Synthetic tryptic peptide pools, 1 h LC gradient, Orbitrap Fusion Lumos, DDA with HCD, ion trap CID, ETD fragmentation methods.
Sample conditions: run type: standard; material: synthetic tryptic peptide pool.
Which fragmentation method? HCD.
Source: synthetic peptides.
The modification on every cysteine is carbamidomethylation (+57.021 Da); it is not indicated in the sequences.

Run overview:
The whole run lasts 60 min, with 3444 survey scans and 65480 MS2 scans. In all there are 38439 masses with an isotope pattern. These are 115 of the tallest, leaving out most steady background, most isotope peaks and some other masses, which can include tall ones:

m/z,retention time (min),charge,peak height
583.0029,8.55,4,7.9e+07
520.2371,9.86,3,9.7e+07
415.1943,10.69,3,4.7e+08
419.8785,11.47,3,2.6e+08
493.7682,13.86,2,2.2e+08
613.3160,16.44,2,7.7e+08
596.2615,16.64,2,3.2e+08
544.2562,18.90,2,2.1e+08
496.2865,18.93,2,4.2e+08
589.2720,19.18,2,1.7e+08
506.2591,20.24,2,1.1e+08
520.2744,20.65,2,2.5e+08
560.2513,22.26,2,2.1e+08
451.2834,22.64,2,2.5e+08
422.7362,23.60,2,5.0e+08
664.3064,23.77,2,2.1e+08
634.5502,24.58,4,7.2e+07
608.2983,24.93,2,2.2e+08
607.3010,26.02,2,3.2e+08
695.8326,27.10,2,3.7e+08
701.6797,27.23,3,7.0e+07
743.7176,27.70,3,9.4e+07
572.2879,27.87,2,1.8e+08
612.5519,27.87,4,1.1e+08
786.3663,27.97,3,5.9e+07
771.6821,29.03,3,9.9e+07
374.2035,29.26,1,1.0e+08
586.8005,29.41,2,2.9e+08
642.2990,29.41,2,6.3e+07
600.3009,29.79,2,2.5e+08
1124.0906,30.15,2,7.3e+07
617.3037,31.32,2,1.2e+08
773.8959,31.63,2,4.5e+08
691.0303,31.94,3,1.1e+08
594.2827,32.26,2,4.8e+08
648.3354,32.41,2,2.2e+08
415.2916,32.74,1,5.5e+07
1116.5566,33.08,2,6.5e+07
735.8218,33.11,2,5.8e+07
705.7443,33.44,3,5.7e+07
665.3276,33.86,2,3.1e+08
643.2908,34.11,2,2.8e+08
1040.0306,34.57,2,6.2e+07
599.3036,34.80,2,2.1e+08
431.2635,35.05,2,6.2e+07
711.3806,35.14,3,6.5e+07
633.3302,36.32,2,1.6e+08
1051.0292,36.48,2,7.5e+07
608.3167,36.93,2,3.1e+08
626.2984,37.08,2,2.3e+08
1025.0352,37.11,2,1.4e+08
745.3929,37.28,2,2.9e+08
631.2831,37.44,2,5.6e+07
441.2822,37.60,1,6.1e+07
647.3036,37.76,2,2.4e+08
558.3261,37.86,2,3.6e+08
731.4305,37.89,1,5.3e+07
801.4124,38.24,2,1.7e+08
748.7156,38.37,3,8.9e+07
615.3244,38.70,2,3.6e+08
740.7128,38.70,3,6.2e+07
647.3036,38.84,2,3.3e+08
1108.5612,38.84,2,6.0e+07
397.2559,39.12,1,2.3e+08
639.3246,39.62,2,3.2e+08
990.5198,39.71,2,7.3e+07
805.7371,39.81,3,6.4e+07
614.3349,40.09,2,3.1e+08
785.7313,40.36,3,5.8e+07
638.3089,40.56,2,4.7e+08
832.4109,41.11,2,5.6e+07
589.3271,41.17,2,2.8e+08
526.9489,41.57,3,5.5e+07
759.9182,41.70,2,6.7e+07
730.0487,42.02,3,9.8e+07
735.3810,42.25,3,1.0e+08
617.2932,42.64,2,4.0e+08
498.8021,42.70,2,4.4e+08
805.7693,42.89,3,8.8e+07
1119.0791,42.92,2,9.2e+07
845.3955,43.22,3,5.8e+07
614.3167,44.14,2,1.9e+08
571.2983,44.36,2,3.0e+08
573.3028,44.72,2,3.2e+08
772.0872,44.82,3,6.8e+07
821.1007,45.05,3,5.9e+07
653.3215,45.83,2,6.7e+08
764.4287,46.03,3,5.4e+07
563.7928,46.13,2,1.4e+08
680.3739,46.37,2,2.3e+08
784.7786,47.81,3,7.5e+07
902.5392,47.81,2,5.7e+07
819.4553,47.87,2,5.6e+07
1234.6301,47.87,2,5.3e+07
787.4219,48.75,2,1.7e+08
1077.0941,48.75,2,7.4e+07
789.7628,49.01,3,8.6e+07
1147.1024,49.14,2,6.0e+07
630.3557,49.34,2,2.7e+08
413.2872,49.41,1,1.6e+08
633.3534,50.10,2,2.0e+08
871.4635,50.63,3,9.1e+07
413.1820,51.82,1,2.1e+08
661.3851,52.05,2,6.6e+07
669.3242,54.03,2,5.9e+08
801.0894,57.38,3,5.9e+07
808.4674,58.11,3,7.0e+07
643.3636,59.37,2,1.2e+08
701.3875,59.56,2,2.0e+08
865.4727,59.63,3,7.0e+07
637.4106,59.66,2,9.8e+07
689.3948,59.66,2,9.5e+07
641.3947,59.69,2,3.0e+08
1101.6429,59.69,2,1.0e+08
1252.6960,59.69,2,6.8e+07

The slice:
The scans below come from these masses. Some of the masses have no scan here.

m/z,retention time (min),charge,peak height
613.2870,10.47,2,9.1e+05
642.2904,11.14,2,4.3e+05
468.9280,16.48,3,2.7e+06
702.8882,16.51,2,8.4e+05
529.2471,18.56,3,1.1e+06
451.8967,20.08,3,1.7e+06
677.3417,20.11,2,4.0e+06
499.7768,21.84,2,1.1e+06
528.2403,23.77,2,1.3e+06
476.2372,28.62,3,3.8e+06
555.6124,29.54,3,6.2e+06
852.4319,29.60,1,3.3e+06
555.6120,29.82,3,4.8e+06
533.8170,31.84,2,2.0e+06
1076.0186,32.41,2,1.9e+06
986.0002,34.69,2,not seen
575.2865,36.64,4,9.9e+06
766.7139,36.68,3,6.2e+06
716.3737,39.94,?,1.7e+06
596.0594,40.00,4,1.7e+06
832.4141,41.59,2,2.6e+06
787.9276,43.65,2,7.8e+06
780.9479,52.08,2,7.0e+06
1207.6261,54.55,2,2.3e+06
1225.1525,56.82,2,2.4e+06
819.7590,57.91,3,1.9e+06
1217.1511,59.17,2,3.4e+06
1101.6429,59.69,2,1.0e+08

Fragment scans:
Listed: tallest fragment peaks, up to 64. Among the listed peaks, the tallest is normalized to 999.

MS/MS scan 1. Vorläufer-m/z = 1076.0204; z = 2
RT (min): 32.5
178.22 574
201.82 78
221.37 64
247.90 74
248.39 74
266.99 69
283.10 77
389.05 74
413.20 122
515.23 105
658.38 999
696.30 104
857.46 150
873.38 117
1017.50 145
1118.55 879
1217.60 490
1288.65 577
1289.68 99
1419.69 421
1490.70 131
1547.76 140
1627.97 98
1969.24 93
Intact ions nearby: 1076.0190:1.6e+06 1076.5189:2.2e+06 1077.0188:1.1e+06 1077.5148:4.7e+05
Candidate peptides: {"LAGCTTGAMAVTCAQPTDVVK": 0.90}
Annotation:
413.20	int. PTDV
658.38	y6
857.46	y8
1017.50	y9
1118.55	y10
1217.60	y11
1288.65	y12
1419.69	y13
1490.70	y14
1547.76	y15

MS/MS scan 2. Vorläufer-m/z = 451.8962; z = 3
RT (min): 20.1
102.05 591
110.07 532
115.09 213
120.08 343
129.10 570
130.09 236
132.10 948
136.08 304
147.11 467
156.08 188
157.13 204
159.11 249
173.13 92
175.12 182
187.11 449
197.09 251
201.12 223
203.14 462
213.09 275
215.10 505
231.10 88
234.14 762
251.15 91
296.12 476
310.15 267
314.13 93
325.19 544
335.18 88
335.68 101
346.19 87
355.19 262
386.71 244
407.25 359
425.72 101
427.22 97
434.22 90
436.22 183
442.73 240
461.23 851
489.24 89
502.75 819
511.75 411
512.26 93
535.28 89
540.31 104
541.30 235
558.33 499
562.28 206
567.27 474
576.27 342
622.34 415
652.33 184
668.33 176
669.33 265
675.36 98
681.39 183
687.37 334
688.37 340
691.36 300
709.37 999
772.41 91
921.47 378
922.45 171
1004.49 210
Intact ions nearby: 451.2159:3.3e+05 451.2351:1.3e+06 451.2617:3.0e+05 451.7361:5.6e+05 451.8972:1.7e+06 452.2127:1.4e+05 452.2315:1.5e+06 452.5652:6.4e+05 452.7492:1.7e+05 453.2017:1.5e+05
Candidate peptides: {"RHLSQSPDTEAL": 0.99}
Annotation:
102.05	imm E
110.07	imm H
132.10	y1
203.14	y2
296.12	int. PDT-H2O
314.13	int. PDT
346.19	b6-H2O^2
355.19	b6^2
407.25	b3
461.23	b8^2
502.75	b9-H2O^2
511.75	b9^2
512.26	b9^2 isotope
567.27	b10-H2O^2
576.27	b10^2
622.34	b5
681.39	a6
691.36	b6-H2O
709.37	b6
1004.49	b9-H2O

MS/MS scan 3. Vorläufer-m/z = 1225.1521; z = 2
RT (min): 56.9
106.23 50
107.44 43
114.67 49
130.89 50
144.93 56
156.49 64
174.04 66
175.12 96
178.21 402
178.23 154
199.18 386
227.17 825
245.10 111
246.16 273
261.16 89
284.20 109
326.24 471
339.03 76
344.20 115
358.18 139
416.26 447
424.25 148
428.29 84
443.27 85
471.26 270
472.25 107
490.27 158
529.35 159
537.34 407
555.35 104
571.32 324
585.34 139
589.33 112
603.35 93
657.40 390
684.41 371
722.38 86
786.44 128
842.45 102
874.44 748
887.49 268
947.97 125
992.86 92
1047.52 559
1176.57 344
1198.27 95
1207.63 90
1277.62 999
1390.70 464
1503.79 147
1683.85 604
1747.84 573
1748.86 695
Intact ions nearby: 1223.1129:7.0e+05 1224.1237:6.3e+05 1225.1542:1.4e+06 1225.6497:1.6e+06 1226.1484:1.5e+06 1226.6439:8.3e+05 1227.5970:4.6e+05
Candidate peptides: {"LIVAGTFPM(+15.99)LLTECTEQLGLAR": 0.99}
Annotation:
175.12	y1
199.18	a2
227.17	b2
245.10	int. PM(+15.99)
246.16	y2
284.20	int. IVA
326.24	b3
358.18	int. PM(+15.99)L
416.26	y4
471.26	int. PM(+15.99)LL
529.35	y5
537.34	b6-H2O
555.35	b6
657.40	y6
684.41	b7-H2O
786.44	y7
842.45	y15-CH4SO^2
874.44	y15^2
887.49	y8
947.97	y16^2
1047.52	y9
1176.57	y10
1277.62	y11
1390.70	y12
1503.79	y13
1747.84	y15
1748.86	y15 isotope

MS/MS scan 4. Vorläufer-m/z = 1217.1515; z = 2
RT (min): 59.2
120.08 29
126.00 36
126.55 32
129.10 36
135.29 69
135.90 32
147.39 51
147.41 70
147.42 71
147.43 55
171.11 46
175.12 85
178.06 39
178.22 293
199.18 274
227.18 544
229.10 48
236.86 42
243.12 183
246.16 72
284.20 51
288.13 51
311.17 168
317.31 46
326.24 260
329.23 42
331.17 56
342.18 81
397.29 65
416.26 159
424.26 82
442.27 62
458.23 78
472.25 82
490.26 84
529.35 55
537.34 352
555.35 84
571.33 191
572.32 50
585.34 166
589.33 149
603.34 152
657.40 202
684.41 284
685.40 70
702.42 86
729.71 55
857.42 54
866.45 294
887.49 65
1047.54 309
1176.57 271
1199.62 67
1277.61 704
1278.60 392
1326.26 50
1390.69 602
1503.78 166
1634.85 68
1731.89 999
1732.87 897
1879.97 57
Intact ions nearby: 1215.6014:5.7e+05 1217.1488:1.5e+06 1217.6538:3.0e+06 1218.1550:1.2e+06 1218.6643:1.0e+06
Compared with scan 3, this peptide measures about 16.00 Da lighter. The peaks in common include scan 3's y5, y6, y8, y9, y10, y11, y12 and y13. Shifted by that mass, divided by the ion's charge: scan 3's y15^2 to 866.45.
Candidate peptides: {"LIVAGTFPMLLTECTEQLGLAR": 0.99}
Annotation:
120.08	imm F
171.11	int. VA
175.12	y1
199.18	a2
227.18	b2
229.10	int. PM
246.16	y2
284.20	int. IVA
326.24	b3
342.18	int. PML
397.29	b4
416.26	y4
529.35	y5
537.34	b6-H2O
555.35	b6
657.40	y6
684.41	b7-H2O
702.42	b7
857.42	y15-H2O^2
866.45	y15^2
887.49	y8
1047.54	y9
1176.57	y10
1277.61	y11
1278.60	y11 isotope
1390.69	y12
1503.78	y13
1634.85	y14
1731.89	y15
1732.87	y15 isotope

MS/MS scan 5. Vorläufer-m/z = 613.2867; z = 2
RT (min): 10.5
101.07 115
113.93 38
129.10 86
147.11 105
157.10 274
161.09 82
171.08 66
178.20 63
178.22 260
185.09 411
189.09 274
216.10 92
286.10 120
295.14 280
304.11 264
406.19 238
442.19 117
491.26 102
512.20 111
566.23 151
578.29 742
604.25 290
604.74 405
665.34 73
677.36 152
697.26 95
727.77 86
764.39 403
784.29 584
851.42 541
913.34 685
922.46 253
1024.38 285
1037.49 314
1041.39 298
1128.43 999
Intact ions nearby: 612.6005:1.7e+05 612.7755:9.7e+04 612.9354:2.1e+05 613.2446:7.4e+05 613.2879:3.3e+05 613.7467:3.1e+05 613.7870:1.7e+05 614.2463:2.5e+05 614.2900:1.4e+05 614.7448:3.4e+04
Candidate peptides: {"TSDASSVSTSQR": 0.99}
Annotation:
101.07	imm Q
161.09	a2
171.08	b2-H2O
189.09	b2
286.10	b3-H2O
304.11	b3
491.26	y4
578.29	y5
677.36	y6
764.39	y7
851.42	y8
922.46	y9
1037.49	y10

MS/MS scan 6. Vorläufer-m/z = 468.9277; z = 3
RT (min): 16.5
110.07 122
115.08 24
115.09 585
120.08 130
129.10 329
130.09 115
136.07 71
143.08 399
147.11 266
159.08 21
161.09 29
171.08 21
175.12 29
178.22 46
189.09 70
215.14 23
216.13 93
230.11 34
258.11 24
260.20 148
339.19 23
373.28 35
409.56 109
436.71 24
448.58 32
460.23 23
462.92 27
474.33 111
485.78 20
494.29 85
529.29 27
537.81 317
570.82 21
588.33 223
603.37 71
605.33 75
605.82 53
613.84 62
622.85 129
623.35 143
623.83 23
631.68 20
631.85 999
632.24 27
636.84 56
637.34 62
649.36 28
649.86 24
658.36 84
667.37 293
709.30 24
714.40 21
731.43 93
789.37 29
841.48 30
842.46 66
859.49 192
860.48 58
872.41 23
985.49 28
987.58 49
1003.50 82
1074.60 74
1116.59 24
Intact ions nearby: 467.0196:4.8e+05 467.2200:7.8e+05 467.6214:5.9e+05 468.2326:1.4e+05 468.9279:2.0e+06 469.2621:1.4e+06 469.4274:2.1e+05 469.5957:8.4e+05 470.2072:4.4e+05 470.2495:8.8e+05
Candidate peptides: {"AASTSKQQETLIK": 0.99}
Annotation:
115.09	a2
129.10	y1-H2O
130.09	y1-NH3
143.08	b2
147.11	y1
159.08	int. AS
161.09	int. ST-CO
171.08	int. ST-H2O
189.09	int. ST
215.14	int. TL
216.13	int. SK
230.11	b3
258.11	int. QE
260.20	y2
373.28	y3
462.92	prec-H2O^3
474.33	y4
485.78	y8-NH3^2
494.29	y8^2
529.29	y9-NH3^2
537.81	y9^2
588.33	y10^2
603.37	y5
622.85	y11-H2O^2
623.35	y11-H2O^2 isotope
631.85	y11^2
658.36	y12-H2O^2
667.37	y12^2
714.40	y6-NH3
731.43	y6
841.48	y7-H2O
842.46	y7-NH3
859.49	y7
860.48	y7 isotope
987.58	y8

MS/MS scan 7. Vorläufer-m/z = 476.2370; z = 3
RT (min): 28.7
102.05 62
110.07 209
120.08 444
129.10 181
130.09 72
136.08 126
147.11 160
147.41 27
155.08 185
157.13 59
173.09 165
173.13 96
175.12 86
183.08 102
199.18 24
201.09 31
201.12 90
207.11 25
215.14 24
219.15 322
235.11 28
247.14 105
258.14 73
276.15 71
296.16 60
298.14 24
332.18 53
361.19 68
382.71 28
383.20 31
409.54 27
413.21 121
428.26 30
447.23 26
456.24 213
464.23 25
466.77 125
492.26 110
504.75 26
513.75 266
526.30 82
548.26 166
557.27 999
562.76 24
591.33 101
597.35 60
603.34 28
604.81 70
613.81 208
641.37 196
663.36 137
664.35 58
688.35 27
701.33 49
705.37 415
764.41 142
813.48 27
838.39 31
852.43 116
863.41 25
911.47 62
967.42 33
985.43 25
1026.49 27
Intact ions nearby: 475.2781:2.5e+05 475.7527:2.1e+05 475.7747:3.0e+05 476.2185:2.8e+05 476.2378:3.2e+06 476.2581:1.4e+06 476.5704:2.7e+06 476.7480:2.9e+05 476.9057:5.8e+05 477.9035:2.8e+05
Candidate peptides: {"EALSDFTHLHEK": 0.99}
Annotation:
102.05	a1
110.07	imm H
120.08	imm F
129.10	y1-H2O
130.09	y1-NH3
147.11	y1
173.09	a2
173.13	int. LS-CO
183.08	b2-H2O
201.09	b2
201.12	int. LS
207.11	y3^2
258.14	y2-H2O
276.15	y2
296.16	b3-H2O
332.18	y5^2
382.71	y6^2
409.54	y10^3
413.21	y3
447.23	y7-H2O^2
456.24	y7^2
504.75	y8-H2O^2
513.75	y8^2
526.30	y4
548.26	y9-H2O^2
557.27	y9^2
604.81	y10-H2O^2
613.81	y10^2
663.36	y5
664.35	y5 isotope
764.41	y6
911.47	y7
1026.49	y8

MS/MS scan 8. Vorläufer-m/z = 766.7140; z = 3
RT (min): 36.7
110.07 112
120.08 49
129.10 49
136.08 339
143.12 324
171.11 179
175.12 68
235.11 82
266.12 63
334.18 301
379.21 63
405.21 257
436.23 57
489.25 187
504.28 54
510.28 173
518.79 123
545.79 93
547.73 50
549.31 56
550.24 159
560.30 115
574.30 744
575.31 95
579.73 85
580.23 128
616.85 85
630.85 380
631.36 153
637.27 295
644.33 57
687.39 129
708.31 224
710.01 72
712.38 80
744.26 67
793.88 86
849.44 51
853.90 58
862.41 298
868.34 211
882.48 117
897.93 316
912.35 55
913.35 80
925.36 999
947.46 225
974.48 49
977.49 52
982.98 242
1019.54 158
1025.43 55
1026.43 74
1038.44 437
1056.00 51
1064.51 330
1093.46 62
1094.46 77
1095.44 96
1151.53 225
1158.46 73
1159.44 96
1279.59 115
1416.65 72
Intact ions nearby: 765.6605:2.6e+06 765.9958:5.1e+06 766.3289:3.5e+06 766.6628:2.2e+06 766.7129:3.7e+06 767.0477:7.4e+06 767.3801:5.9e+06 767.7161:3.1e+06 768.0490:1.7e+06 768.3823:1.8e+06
Candidate peptides: {"AVYAVAHGLHQLLGCASGACSR": 0.99}
Annotation:
110.07	imm H
136.08	imm Y
143.12	a2
171.11	b2
175.12	y1
235.11	int. YA
266.12	int. HQ
334.18	b3
379.21	int. LHQ
405.21	b4
436.23	int. GLHQ
504.28	b5
510.28	b10^2
550.24	y5
574.30	b11^2
575.31	b6
630.85	b12^2
631.36	b12^2 isotope
637.27	y6
687.39	b13^2
708.31	y7
710.01	y20^3
712.38	b7
793.88	y15^2
853.90	y16-NH3^2
862.41	y16^2
868.34	y8
882.48	b9
897.93	y17^2
925.36	y9
947.46	y18^2
982.98	y19^2
1019.54	b10
1038.44	y10
1056.00	y20-NH3^2
1064.51	y20^2
1151.53	y11
1279.59	y12
1416.65	y13

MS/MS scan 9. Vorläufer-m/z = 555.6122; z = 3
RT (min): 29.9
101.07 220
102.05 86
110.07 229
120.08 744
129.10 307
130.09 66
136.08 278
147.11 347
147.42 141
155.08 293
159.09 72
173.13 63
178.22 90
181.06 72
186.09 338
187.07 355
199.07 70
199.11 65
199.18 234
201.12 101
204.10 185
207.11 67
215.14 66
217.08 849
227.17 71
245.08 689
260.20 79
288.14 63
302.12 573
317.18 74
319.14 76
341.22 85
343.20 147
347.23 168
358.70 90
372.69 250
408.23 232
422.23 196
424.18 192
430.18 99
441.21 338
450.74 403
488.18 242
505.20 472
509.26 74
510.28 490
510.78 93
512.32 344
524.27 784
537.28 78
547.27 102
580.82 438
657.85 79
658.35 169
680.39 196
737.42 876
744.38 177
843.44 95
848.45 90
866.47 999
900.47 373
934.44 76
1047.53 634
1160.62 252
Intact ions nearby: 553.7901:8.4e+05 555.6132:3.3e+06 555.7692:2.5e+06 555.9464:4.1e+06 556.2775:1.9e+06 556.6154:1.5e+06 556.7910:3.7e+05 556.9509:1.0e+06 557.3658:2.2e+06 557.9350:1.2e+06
Candidate peptides: {"LIHHDQVGFIPGM(+15.99)QG": 0.99}
Annotation:
101.07	imm Q
110.07	imm H
120.08	imm F
186.09	y2-H2O
187.07	y2-NH3
199.18	a2
204.10	y2
227.17	b2
302.12	int. PGM(+15.99)
372.69	b6^2
422.23	b7^2
430.18	int. PGM(+15.99)Q
441.21	y5-CH4SO
450.74	b8^2
488.18	y5-NH3
505.20	y5
524.27	b9^2
580.82	b10^2
657.85	b12^2
744.38	b6
843.44	b7
900.47	b8
1047.53	b9
1160.62	b10

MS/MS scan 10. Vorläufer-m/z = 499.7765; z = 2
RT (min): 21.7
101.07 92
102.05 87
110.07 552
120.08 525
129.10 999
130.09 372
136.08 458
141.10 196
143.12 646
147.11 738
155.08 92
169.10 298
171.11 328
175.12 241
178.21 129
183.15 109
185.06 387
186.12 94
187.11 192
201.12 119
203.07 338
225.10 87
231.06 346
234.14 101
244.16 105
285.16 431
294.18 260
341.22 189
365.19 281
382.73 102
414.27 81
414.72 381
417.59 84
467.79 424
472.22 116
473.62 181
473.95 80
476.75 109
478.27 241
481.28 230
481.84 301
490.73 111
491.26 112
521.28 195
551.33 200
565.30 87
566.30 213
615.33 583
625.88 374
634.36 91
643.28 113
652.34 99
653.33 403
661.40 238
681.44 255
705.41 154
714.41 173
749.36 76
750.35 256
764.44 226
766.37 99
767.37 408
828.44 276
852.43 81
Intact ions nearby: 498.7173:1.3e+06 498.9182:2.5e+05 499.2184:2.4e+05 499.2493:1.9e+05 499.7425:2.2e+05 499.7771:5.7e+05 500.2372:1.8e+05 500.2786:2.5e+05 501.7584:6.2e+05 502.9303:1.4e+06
Candidate peptides: {"GLNVHIAM(+15.99)K": 0.99}
Annotation:
110.07	imm H
129.10	y1-H2O
130.09	y1-NH3
143.12	a2
147.11	y1
171.11	b2
285.16	b3
365.19	y3
382.73	y7-CH4SO^2
414.27	y4-CH4SO
414.72	y7^2
478.27	y4
491.26	prec-NH3^2
521.28	b5
551.33	y5-CH4SO
615.33	y5
634.36	b6
705.41	b7
714.41	y6
764.44	y7-CH4SO
828.44	y7
852.43	b8

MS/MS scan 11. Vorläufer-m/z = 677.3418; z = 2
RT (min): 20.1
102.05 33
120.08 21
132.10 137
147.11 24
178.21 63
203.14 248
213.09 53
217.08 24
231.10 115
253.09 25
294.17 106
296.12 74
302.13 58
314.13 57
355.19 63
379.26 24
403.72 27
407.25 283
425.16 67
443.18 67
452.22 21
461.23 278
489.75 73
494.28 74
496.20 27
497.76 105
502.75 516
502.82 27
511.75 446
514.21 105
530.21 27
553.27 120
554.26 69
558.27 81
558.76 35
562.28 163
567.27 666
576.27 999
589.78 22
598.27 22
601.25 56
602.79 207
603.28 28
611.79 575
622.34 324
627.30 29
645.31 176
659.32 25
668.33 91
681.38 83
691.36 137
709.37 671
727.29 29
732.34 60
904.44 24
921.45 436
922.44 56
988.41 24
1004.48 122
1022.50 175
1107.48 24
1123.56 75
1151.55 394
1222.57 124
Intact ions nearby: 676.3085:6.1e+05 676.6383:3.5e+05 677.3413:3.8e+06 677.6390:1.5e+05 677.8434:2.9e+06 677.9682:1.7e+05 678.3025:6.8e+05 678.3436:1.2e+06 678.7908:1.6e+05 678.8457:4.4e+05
The same neutral mass as scan 2, at another charge and at about the same time. The peaks in common include scan 2's b5, b6, b6^2, b8^2, b9^2, b10^2, y1 and y2.
Candidate peptides: {"RHLSQSPDTEAL": 0.99}
Annotation:
102.05	imm E
132.10	y1
203.14	y2
213.09	int. PD
217.08	int. DT
231.10	int. TE
294.17	b2
296.12	int. PDT-H2O
302.13	int. TEA
314.13	int. PDT
355.19	b6^2
379.26	a3
403.72	b7^2
407.25	b3
443.18	int. PDTE
452.22	b8-H2O^2
461.23	b8^2
494.28	b4
502.75	b9-H2O^2
511.75	b9^2
514.21	int. PDTEA
567.27	b10-H2O^2
576.27	b10^2
602.79	b11-H2O^2
603.28	b11-NH3^2
611.79	b11^2
622.34	b5
627.30	y6-H2O
645.31	y6
681.38	a6
691.36	b6-H2O
709.37	b6
732.34	y7
921.45	b8
922.44	b8 isotope
1022.50	b9
1123.56	a10
1151.55	b10
1222.57	b11

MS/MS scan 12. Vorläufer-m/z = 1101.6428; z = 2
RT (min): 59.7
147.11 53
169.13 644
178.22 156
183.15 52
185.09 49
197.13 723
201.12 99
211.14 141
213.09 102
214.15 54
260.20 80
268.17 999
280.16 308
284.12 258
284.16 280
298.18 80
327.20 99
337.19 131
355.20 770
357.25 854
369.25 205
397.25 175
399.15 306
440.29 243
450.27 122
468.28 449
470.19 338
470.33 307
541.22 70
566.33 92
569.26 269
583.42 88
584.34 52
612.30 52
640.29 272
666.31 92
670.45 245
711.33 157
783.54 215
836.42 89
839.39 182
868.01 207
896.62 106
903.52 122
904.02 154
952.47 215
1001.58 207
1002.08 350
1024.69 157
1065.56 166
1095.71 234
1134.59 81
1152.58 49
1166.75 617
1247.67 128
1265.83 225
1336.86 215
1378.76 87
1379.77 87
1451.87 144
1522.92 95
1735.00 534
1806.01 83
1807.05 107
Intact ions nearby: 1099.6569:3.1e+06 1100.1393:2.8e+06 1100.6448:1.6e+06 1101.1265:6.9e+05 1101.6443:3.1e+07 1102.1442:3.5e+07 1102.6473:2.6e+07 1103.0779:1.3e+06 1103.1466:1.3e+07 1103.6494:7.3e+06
Candidate peptides: {"ISPVAPDADAVAAQILSLLPLK": 0.99}
Annotation:
147.11	y1
169.13	int. PV-CO
183.15	int. LP-CO
185.09	int. SP
197.13	int. PV
201.12	b2
211.14	int. LP
213.09	int. PD
260.20	y2
268.17	int. PVA
280.16	b3-H2O
284.12	int. APD
284.16	int. SPV
298.18	b3
355.20	int. SPVA
357.25	y3
369.25	a4
397.25	b4
399.15	int. PDAD
440.29	a5
450.27	b5-H2O
468.28	b5
470.19	int. PDADA
470.33	y4
569.26	int. PDADAV
583.42	y5
670.45	y6
783.54	y7
868.01	y17^2
896.62	y8
903.52	y18^2
904.02	y18^2 isotope
1001.58	y20^2
1002.08	y20^2 isotope
1024.69	y9
1095.71	y10
1166.75	y11
1265.83	y12
1336.86	y13
1451.87	y14
1522.92	y15
1735.00	y17
1806.01	y18

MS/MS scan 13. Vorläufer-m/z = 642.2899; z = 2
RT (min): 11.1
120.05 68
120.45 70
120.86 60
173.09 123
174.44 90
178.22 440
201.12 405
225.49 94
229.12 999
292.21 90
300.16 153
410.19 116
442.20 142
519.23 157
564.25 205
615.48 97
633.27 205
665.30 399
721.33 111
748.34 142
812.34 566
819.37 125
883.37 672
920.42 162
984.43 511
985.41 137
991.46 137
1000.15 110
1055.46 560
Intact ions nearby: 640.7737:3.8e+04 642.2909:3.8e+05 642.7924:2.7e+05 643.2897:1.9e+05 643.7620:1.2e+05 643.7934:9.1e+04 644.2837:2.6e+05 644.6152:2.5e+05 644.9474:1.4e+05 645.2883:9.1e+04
Candidate peptides: {"VEATAM(+15.99)TTQCR": 0.99}
Annotation:
173.09	int. AT
201.12	a2
229.12	b2
300.16	b3
410.19	y7-CH4SO^2
442.20	y7^2
519.23	y9-H2O^2
564.25	y4
665.30	y5
748.34	y6-CH4SO
812.34	y6
819.37	y7-CH4SO
883.37	y7
920.42	y8-CH4SO
984.43	y8
991.46	y9-CH4SO
1055.46	y9

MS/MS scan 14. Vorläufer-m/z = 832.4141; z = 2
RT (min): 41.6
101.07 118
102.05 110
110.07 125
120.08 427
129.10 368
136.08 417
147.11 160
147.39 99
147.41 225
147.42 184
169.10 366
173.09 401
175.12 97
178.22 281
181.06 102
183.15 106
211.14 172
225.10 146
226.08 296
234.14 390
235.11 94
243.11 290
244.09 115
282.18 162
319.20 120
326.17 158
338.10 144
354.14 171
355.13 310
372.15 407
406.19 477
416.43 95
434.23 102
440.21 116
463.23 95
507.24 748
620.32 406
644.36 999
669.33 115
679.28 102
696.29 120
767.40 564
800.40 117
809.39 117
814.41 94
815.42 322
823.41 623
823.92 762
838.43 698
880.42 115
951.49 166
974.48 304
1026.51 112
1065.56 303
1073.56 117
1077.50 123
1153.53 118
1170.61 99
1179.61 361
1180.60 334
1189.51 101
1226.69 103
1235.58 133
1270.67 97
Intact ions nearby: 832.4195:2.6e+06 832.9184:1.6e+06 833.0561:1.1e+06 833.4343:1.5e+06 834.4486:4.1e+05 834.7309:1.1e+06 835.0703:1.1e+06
Candidate peptides: {"QNEINNLAFLTGDSK": 0.90}
Annotation:
101.07	a1
102.05	imm E
120.08	imm F
129.10	y1-H2O
147.11	y1
225.10	b2-H2O
226.08	b2-NH3
234.14	y2
243.11	b2
244.09	int. NE
354.14	b3-H2O
355.13	b3-NH3
372.15	b3
406.19	y4
507.24	y5
620.32	y6
696.29	b6-NH3
767.40	y7
823.41	prec-H2O^2
823.92	prec-H2O^2 isotope
838.43	y8
880.42	b8-NH3
1026.51	b9-H2O
1065.56	y10
1179.61	y11
1180.60	y11 isotope

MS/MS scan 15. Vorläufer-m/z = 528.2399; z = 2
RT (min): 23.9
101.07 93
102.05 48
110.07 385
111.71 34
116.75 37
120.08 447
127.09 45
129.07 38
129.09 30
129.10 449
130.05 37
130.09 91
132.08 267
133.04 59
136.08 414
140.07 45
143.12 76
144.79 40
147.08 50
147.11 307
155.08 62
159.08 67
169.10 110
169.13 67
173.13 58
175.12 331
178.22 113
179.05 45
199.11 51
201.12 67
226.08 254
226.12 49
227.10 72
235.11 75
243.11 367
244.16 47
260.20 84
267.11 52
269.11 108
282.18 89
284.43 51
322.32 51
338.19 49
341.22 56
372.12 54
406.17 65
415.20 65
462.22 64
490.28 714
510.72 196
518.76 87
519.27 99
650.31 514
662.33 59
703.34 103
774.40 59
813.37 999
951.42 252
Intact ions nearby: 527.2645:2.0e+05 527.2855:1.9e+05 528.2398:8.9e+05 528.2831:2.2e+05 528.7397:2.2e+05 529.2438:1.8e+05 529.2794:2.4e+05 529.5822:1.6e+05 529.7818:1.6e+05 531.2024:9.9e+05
Candidate peptides: {"NQYCPAFR": 0.99}
Annotation:
101.07	imm Q
120.08	imm F
133.04	imm C(cam)
136.08	imm Y
169.10	int. PA
175.12	y1
226.08	b2-NH3
243.11	b2
406.17	b3
490.28	y4
650.31	y5
813.37	y6

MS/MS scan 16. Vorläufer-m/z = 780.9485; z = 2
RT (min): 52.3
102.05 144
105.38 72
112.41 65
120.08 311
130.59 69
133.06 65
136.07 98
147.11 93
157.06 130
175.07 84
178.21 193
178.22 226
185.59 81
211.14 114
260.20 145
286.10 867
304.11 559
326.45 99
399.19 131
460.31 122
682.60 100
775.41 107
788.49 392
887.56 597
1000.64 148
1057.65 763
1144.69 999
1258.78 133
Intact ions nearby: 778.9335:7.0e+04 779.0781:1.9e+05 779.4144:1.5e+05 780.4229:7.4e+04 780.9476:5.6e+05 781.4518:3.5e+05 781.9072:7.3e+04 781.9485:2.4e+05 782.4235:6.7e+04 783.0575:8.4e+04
Candidate peptides: {"SSELSGLVNTISILK": 0.99}
Annotation:
102.05	imm E
147.11	y1
157.06	b2-H2O
175.07	b2
260.20	y2
286.10	b3-H2O
304.11	b3
399.19	b4-H2O
460.31	y4
788.49	y7
887.56	y8
1000.64	y9
1057.65	y10
1144.69	y11

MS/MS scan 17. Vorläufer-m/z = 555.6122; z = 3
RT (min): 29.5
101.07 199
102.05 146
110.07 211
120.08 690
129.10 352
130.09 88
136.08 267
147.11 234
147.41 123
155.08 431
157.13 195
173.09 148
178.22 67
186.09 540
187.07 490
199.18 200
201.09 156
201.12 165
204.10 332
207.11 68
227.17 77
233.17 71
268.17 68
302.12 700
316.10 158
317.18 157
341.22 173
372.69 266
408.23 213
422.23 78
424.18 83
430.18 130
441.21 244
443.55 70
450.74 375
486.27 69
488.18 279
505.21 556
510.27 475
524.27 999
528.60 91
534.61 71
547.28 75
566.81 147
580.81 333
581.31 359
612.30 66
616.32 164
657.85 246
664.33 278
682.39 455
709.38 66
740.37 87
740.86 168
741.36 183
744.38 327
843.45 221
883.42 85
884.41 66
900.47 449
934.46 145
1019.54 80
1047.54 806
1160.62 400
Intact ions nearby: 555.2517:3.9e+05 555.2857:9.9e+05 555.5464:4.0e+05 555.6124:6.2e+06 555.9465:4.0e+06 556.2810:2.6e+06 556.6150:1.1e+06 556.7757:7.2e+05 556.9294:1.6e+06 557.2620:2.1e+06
Same precursor as scan 9 and at about the same time. Recurring here: scan 9's b8^2, b9, b9^2, b10, b10^2, b12^2, y2 and y5.
Candidate peptides: {"LIHHDQVGFIPGM(+15.99)QG": 0.99}
Annotation:
101.07	imm Q
110.07	imm H
120.08	imm F
155.08	int. PG
186.09	y2-H2O
187.07	y2-NH3
199.18	a2
204.10	y2
227.17	b2
268.17	int. IPG
302.12	int. PGM(+15.99)
372.69	b6^2
422.23	b7^2
430.18	int. PGM(+15.99)Q
441.21	y5-CH4SO
450.74	b8^2
488.18	y5-NH3
505.21	y5
524.27	b9^2
580.81	b10^2
581.31	b10^2 isotope
616.32	b5
657.85	b12^2
744.38	b6
843.45	b7
900.47	b8
1019.54	a9
1047.54	b9
1160.62	b10

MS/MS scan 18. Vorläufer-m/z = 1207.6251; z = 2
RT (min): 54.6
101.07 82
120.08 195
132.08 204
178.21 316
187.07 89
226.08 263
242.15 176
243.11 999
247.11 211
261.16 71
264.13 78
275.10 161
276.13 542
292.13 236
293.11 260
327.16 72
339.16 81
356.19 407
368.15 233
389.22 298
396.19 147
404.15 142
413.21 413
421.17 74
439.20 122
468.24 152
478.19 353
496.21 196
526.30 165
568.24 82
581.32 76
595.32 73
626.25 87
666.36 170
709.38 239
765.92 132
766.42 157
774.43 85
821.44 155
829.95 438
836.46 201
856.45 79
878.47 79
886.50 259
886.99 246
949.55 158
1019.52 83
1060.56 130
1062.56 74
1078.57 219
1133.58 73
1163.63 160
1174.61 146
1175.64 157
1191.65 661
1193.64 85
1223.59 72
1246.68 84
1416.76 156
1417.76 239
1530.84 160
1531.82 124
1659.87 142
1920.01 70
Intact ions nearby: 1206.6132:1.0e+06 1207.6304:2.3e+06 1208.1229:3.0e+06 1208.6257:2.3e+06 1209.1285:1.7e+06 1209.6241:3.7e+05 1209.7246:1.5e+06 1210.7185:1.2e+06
Candidate peptides: {"NQLGLSLQSHLPELQLFQYEG": 0.99}
Annotation:
101.07	imm Q
120.08	imm F
187.07	y2-H2O
226.08	b2-NH3
242.15	int. QL
243.11	b2
261.16	int. LF
264.13	int. QY-CO
275.10	int. YE-H2O
276.13	int. FQ
292.13	int. QY
293.11	int. YE
339.16	b3-NH3
356.19	b3
368.15	y3
389.22	int. QLF
396.19	b4-NH3
413.21	b4
421.17	int. QYE
439.20	int. FQY
468.24	int. PELQ
478.19	y4-H2O
496.21	y4
526.30	b5
568.24	int. FQYE
581.32	int. PELQL
595.32	b6-H2O
626.25	y5-NH3
709.38	b13^2
765.92	b14^2
766.42	b14^2 isotope
821.44	b15-NH3^2
829.95	b15^2
836.46	b8-H2O
886.50	b16^2
886.99	b16^2 isotope
1060.56	b10-H2O
1078.57	b10
1174.61	b11-NH3
1191.65	b11
1223.59	y10
1417.76	b13
1530.84	b14
1531.82	b14 isotope

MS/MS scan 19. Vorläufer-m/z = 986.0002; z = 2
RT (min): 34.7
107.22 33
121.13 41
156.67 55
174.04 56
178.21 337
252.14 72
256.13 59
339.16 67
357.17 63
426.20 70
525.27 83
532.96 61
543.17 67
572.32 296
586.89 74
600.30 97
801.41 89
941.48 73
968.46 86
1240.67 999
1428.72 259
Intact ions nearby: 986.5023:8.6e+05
Candidate peptides: {"SPATSVGMPLSAATQPGSVGR": 0.90}
Annotation:
256.13	b3
339.16	b4-H2O
357.17	b4
426.20	b5-H2O
525.27	b6-H2O
572.32	y6
600.30	b7
801.41	y8
941.48	b10
1240.67	y13
1428.72	y15

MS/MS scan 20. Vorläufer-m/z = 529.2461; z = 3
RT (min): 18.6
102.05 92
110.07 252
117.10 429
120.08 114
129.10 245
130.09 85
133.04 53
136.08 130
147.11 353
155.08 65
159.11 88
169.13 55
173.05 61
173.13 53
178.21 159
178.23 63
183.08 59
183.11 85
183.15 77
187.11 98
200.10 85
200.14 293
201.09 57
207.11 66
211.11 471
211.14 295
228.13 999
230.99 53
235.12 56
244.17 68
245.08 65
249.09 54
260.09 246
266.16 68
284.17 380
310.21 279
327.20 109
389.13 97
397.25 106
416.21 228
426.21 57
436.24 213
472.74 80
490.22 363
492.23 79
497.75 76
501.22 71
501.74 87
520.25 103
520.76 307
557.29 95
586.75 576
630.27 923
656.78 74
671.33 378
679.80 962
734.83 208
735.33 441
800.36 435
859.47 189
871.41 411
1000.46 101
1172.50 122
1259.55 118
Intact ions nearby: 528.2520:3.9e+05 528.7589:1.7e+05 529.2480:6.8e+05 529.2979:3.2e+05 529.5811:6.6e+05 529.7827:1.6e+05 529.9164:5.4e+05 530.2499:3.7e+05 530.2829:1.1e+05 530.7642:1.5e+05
Candidate peptides: {"VQVSGDEAENCIHK": 0.99}
Annotation:
102.05	imm E
110.07	imm H
129.10	y1-H2O
130.09	y1-NH3
133.04	imm C(cam)
147.11	y1
159.11	int. VS-CO
173.05	int. GD
183.08	int. EA-H2O
187.11	int. VS
200.14	a2
201.09	int. EA
211.11	b2-NH3
228.13	b2
245.08	int. DE
260.09	int. SGD
266.16	y2-H2O
284.17	y2
327.20	b3
389.13	int. SGDE
397.25	y3
557.29	y4
586.75	y10^2
630.27	y11^2
671.33	y5
679.80	y12^2
734.83	y13-H2O^2
735.33	y13-NH3^2
800.36	y6
871.41	y7
1000.46	y8
1172.50	y10
1259.55	y11

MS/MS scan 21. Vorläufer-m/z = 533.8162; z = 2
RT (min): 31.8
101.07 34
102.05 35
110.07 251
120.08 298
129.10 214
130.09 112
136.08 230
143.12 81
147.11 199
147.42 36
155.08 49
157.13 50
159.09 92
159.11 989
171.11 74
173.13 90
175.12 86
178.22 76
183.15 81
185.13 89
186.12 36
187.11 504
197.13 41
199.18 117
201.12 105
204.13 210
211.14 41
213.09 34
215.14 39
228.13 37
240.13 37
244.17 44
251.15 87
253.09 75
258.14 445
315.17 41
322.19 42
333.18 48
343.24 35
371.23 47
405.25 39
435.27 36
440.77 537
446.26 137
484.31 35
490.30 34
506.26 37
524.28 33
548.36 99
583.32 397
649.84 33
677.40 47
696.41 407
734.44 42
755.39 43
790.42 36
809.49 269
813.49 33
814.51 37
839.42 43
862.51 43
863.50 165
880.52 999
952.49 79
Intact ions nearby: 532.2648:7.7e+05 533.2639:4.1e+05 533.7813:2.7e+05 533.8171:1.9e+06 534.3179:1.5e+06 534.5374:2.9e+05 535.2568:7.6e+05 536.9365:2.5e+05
Candidate peptides: {"SVALLHLEGK": 0.99}
Annotation:
102.05	imm E
110.07	imm H
129.10	y1-H2O
130.09	y1-NH3
143.12	int. VA-CO
147.11	y1
157.13	int. AL-CO
159.11	a2
171.11	int. VA
185.13	int. AL
186.12	y2-H2O
187.11	b2
204.13	y2
240.13	b3-H2O
251.15	int. LH
258.14	b3
315.17	y3-H2O
333.18	y3
343.24	a4
371.23	b4
405.25	y7^2
435.27	int. ALLH
440.77	y8^2
446.26	y4
484.31	b5
490.30	y9^2
583.32	y5
696.41	y6
809.49	y7
862.51	y8-H2O
863.50	b8
880.52	y8

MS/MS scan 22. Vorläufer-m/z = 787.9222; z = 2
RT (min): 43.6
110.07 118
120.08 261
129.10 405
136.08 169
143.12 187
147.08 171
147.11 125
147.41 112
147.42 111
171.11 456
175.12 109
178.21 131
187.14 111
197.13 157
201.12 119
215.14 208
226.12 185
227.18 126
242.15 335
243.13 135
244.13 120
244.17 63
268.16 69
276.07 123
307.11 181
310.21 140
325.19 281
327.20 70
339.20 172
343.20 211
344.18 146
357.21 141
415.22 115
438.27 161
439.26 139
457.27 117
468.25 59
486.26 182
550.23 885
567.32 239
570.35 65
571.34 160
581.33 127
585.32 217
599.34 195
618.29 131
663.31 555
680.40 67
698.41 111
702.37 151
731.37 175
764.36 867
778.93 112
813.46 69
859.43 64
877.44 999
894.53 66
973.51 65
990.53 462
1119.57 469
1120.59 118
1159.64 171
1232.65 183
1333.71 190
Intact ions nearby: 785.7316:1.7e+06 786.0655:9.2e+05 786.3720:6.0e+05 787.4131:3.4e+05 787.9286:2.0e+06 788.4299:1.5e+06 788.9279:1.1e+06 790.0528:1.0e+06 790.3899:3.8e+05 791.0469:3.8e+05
Candidate peptides: {"VAATLEILTLKDCQ": 0.90}
Annotation:
143.12	a2
147.08	y1
171.11	b2
187.14	int. TL-CO
197.13	int. TL-H2O
215.14	int. TL
227.18	int. IL
242.15	b3
243.13	int. LE
244.13	int. KD
276.07	int. DC
307.11	y2
325.19	b4-H2O
343.20	b4
344.18	int. TLE
357.21	int. LKD
415.22	int. ATLE
438.27	b5-H2O
457.27	int. TLEI
550.23	y4
567.32	b6-H2O
585.32	b6
663.31	y5
680.40	b7-H2O
698.41	b7
764.36	y6
778.93	prec-H2O^2
859.43	y7-H2O
877.44	y7
894.53	b9-H2O
990.53	y8
1119.57	y9
1232.65	y10
1333.71	y11

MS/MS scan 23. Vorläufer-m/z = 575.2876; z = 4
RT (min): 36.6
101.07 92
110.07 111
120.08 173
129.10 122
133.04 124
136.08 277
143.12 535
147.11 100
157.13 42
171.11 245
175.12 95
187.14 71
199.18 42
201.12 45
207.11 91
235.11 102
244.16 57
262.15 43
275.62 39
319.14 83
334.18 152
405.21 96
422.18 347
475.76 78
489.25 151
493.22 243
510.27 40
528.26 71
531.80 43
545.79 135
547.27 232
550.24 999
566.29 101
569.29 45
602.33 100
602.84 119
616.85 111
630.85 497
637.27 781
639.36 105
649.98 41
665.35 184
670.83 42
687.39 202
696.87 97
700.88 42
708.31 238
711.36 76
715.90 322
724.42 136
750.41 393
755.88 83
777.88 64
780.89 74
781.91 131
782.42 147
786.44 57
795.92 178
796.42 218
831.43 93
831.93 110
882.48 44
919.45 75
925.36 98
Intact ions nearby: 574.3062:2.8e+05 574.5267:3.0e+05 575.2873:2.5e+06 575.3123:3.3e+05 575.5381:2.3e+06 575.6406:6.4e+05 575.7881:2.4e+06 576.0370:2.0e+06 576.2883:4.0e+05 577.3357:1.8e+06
The same neutral mass as scan 8, in a different charge state and at about the same time. The peaks in common include that scan's b10^2, b12^2, b13^2, y1, y5, y6, y7 and y9.
Candidate peptides: {"AVYAVAHGLHQLLGCASGACSR": 0.99}
Annotation:
101.07	imm Q
110.07	imm H
133.04	imm C(cam)
136.08	imm Y
143.12	a2
171.11	b2
175.12	y1
207.11	int. YA-CO
235.11	int. YA
262.15	y2
275.62	y5^2
319.14	y6^2
334.18	b3
405.21	b4
422.18	y3
493.22	y4
510.27	b10^2
550.24	y5
630.85	b12^2
637.27	y6
687.39	b13^2
708.31	y7
715.90	b14^2
795.92	b15^2
796.42	b15^2 isotope
831.43	b16^2
831.93	b16^2 isotope
882.48	b9
925.36	y9

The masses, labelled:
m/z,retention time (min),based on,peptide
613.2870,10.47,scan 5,TSDASSVSTSQR
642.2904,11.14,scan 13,VEATAM(+15.99)TTQCR
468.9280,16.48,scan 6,AASTSKQQETLIK
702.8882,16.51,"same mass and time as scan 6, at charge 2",AASTSKQQETLIK
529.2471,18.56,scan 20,VQVSGDEAENCIHK
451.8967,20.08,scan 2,RHLSQSPDTEAL
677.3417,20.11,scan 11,RHLSQSPDTEAL
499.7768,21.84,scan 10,GLNVHIAM(+15.99)K
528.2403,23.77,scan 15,NQYCPAFR
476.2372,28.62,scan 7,EALSDFTHLHEK
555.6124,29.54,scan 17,LIHHDQVGFIPGM(+15.99)QG
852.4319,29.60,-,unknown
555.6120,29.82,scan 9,LIHHDQVGFIPGM(+15.99)QG
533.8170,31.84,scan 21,SVALLHLEGK
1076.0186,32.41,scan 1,LAGCTTGAMAVTCAQPTDVVK
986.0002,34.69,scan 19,SPATSVGMPLSAATQPGSVGR
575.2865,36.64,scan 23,AVYAVAHGLHQLLGCASGACSR
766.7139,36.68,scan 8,AVYAVAHGLHQLLGCASGACSR
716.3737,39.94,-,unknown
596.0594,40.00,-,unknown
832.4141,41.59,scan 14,QNEINNLAFLTGDSK
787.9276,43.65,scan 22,VAATLEILTLKDCQ
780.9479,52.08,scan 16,SSELSGLVNTISILK
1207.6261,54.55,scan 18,NQLGLSLQSHLPELQLFQYEG
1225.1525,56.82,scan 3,LIVAGTFPM(+15.99)LLTECTEQLGLAR
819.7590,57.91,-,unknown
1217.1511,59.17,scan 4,LIVAGTFPMLLTECTEQLGLAR
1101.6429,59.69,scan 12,ISPVAPDADAVAAQILSLLPLK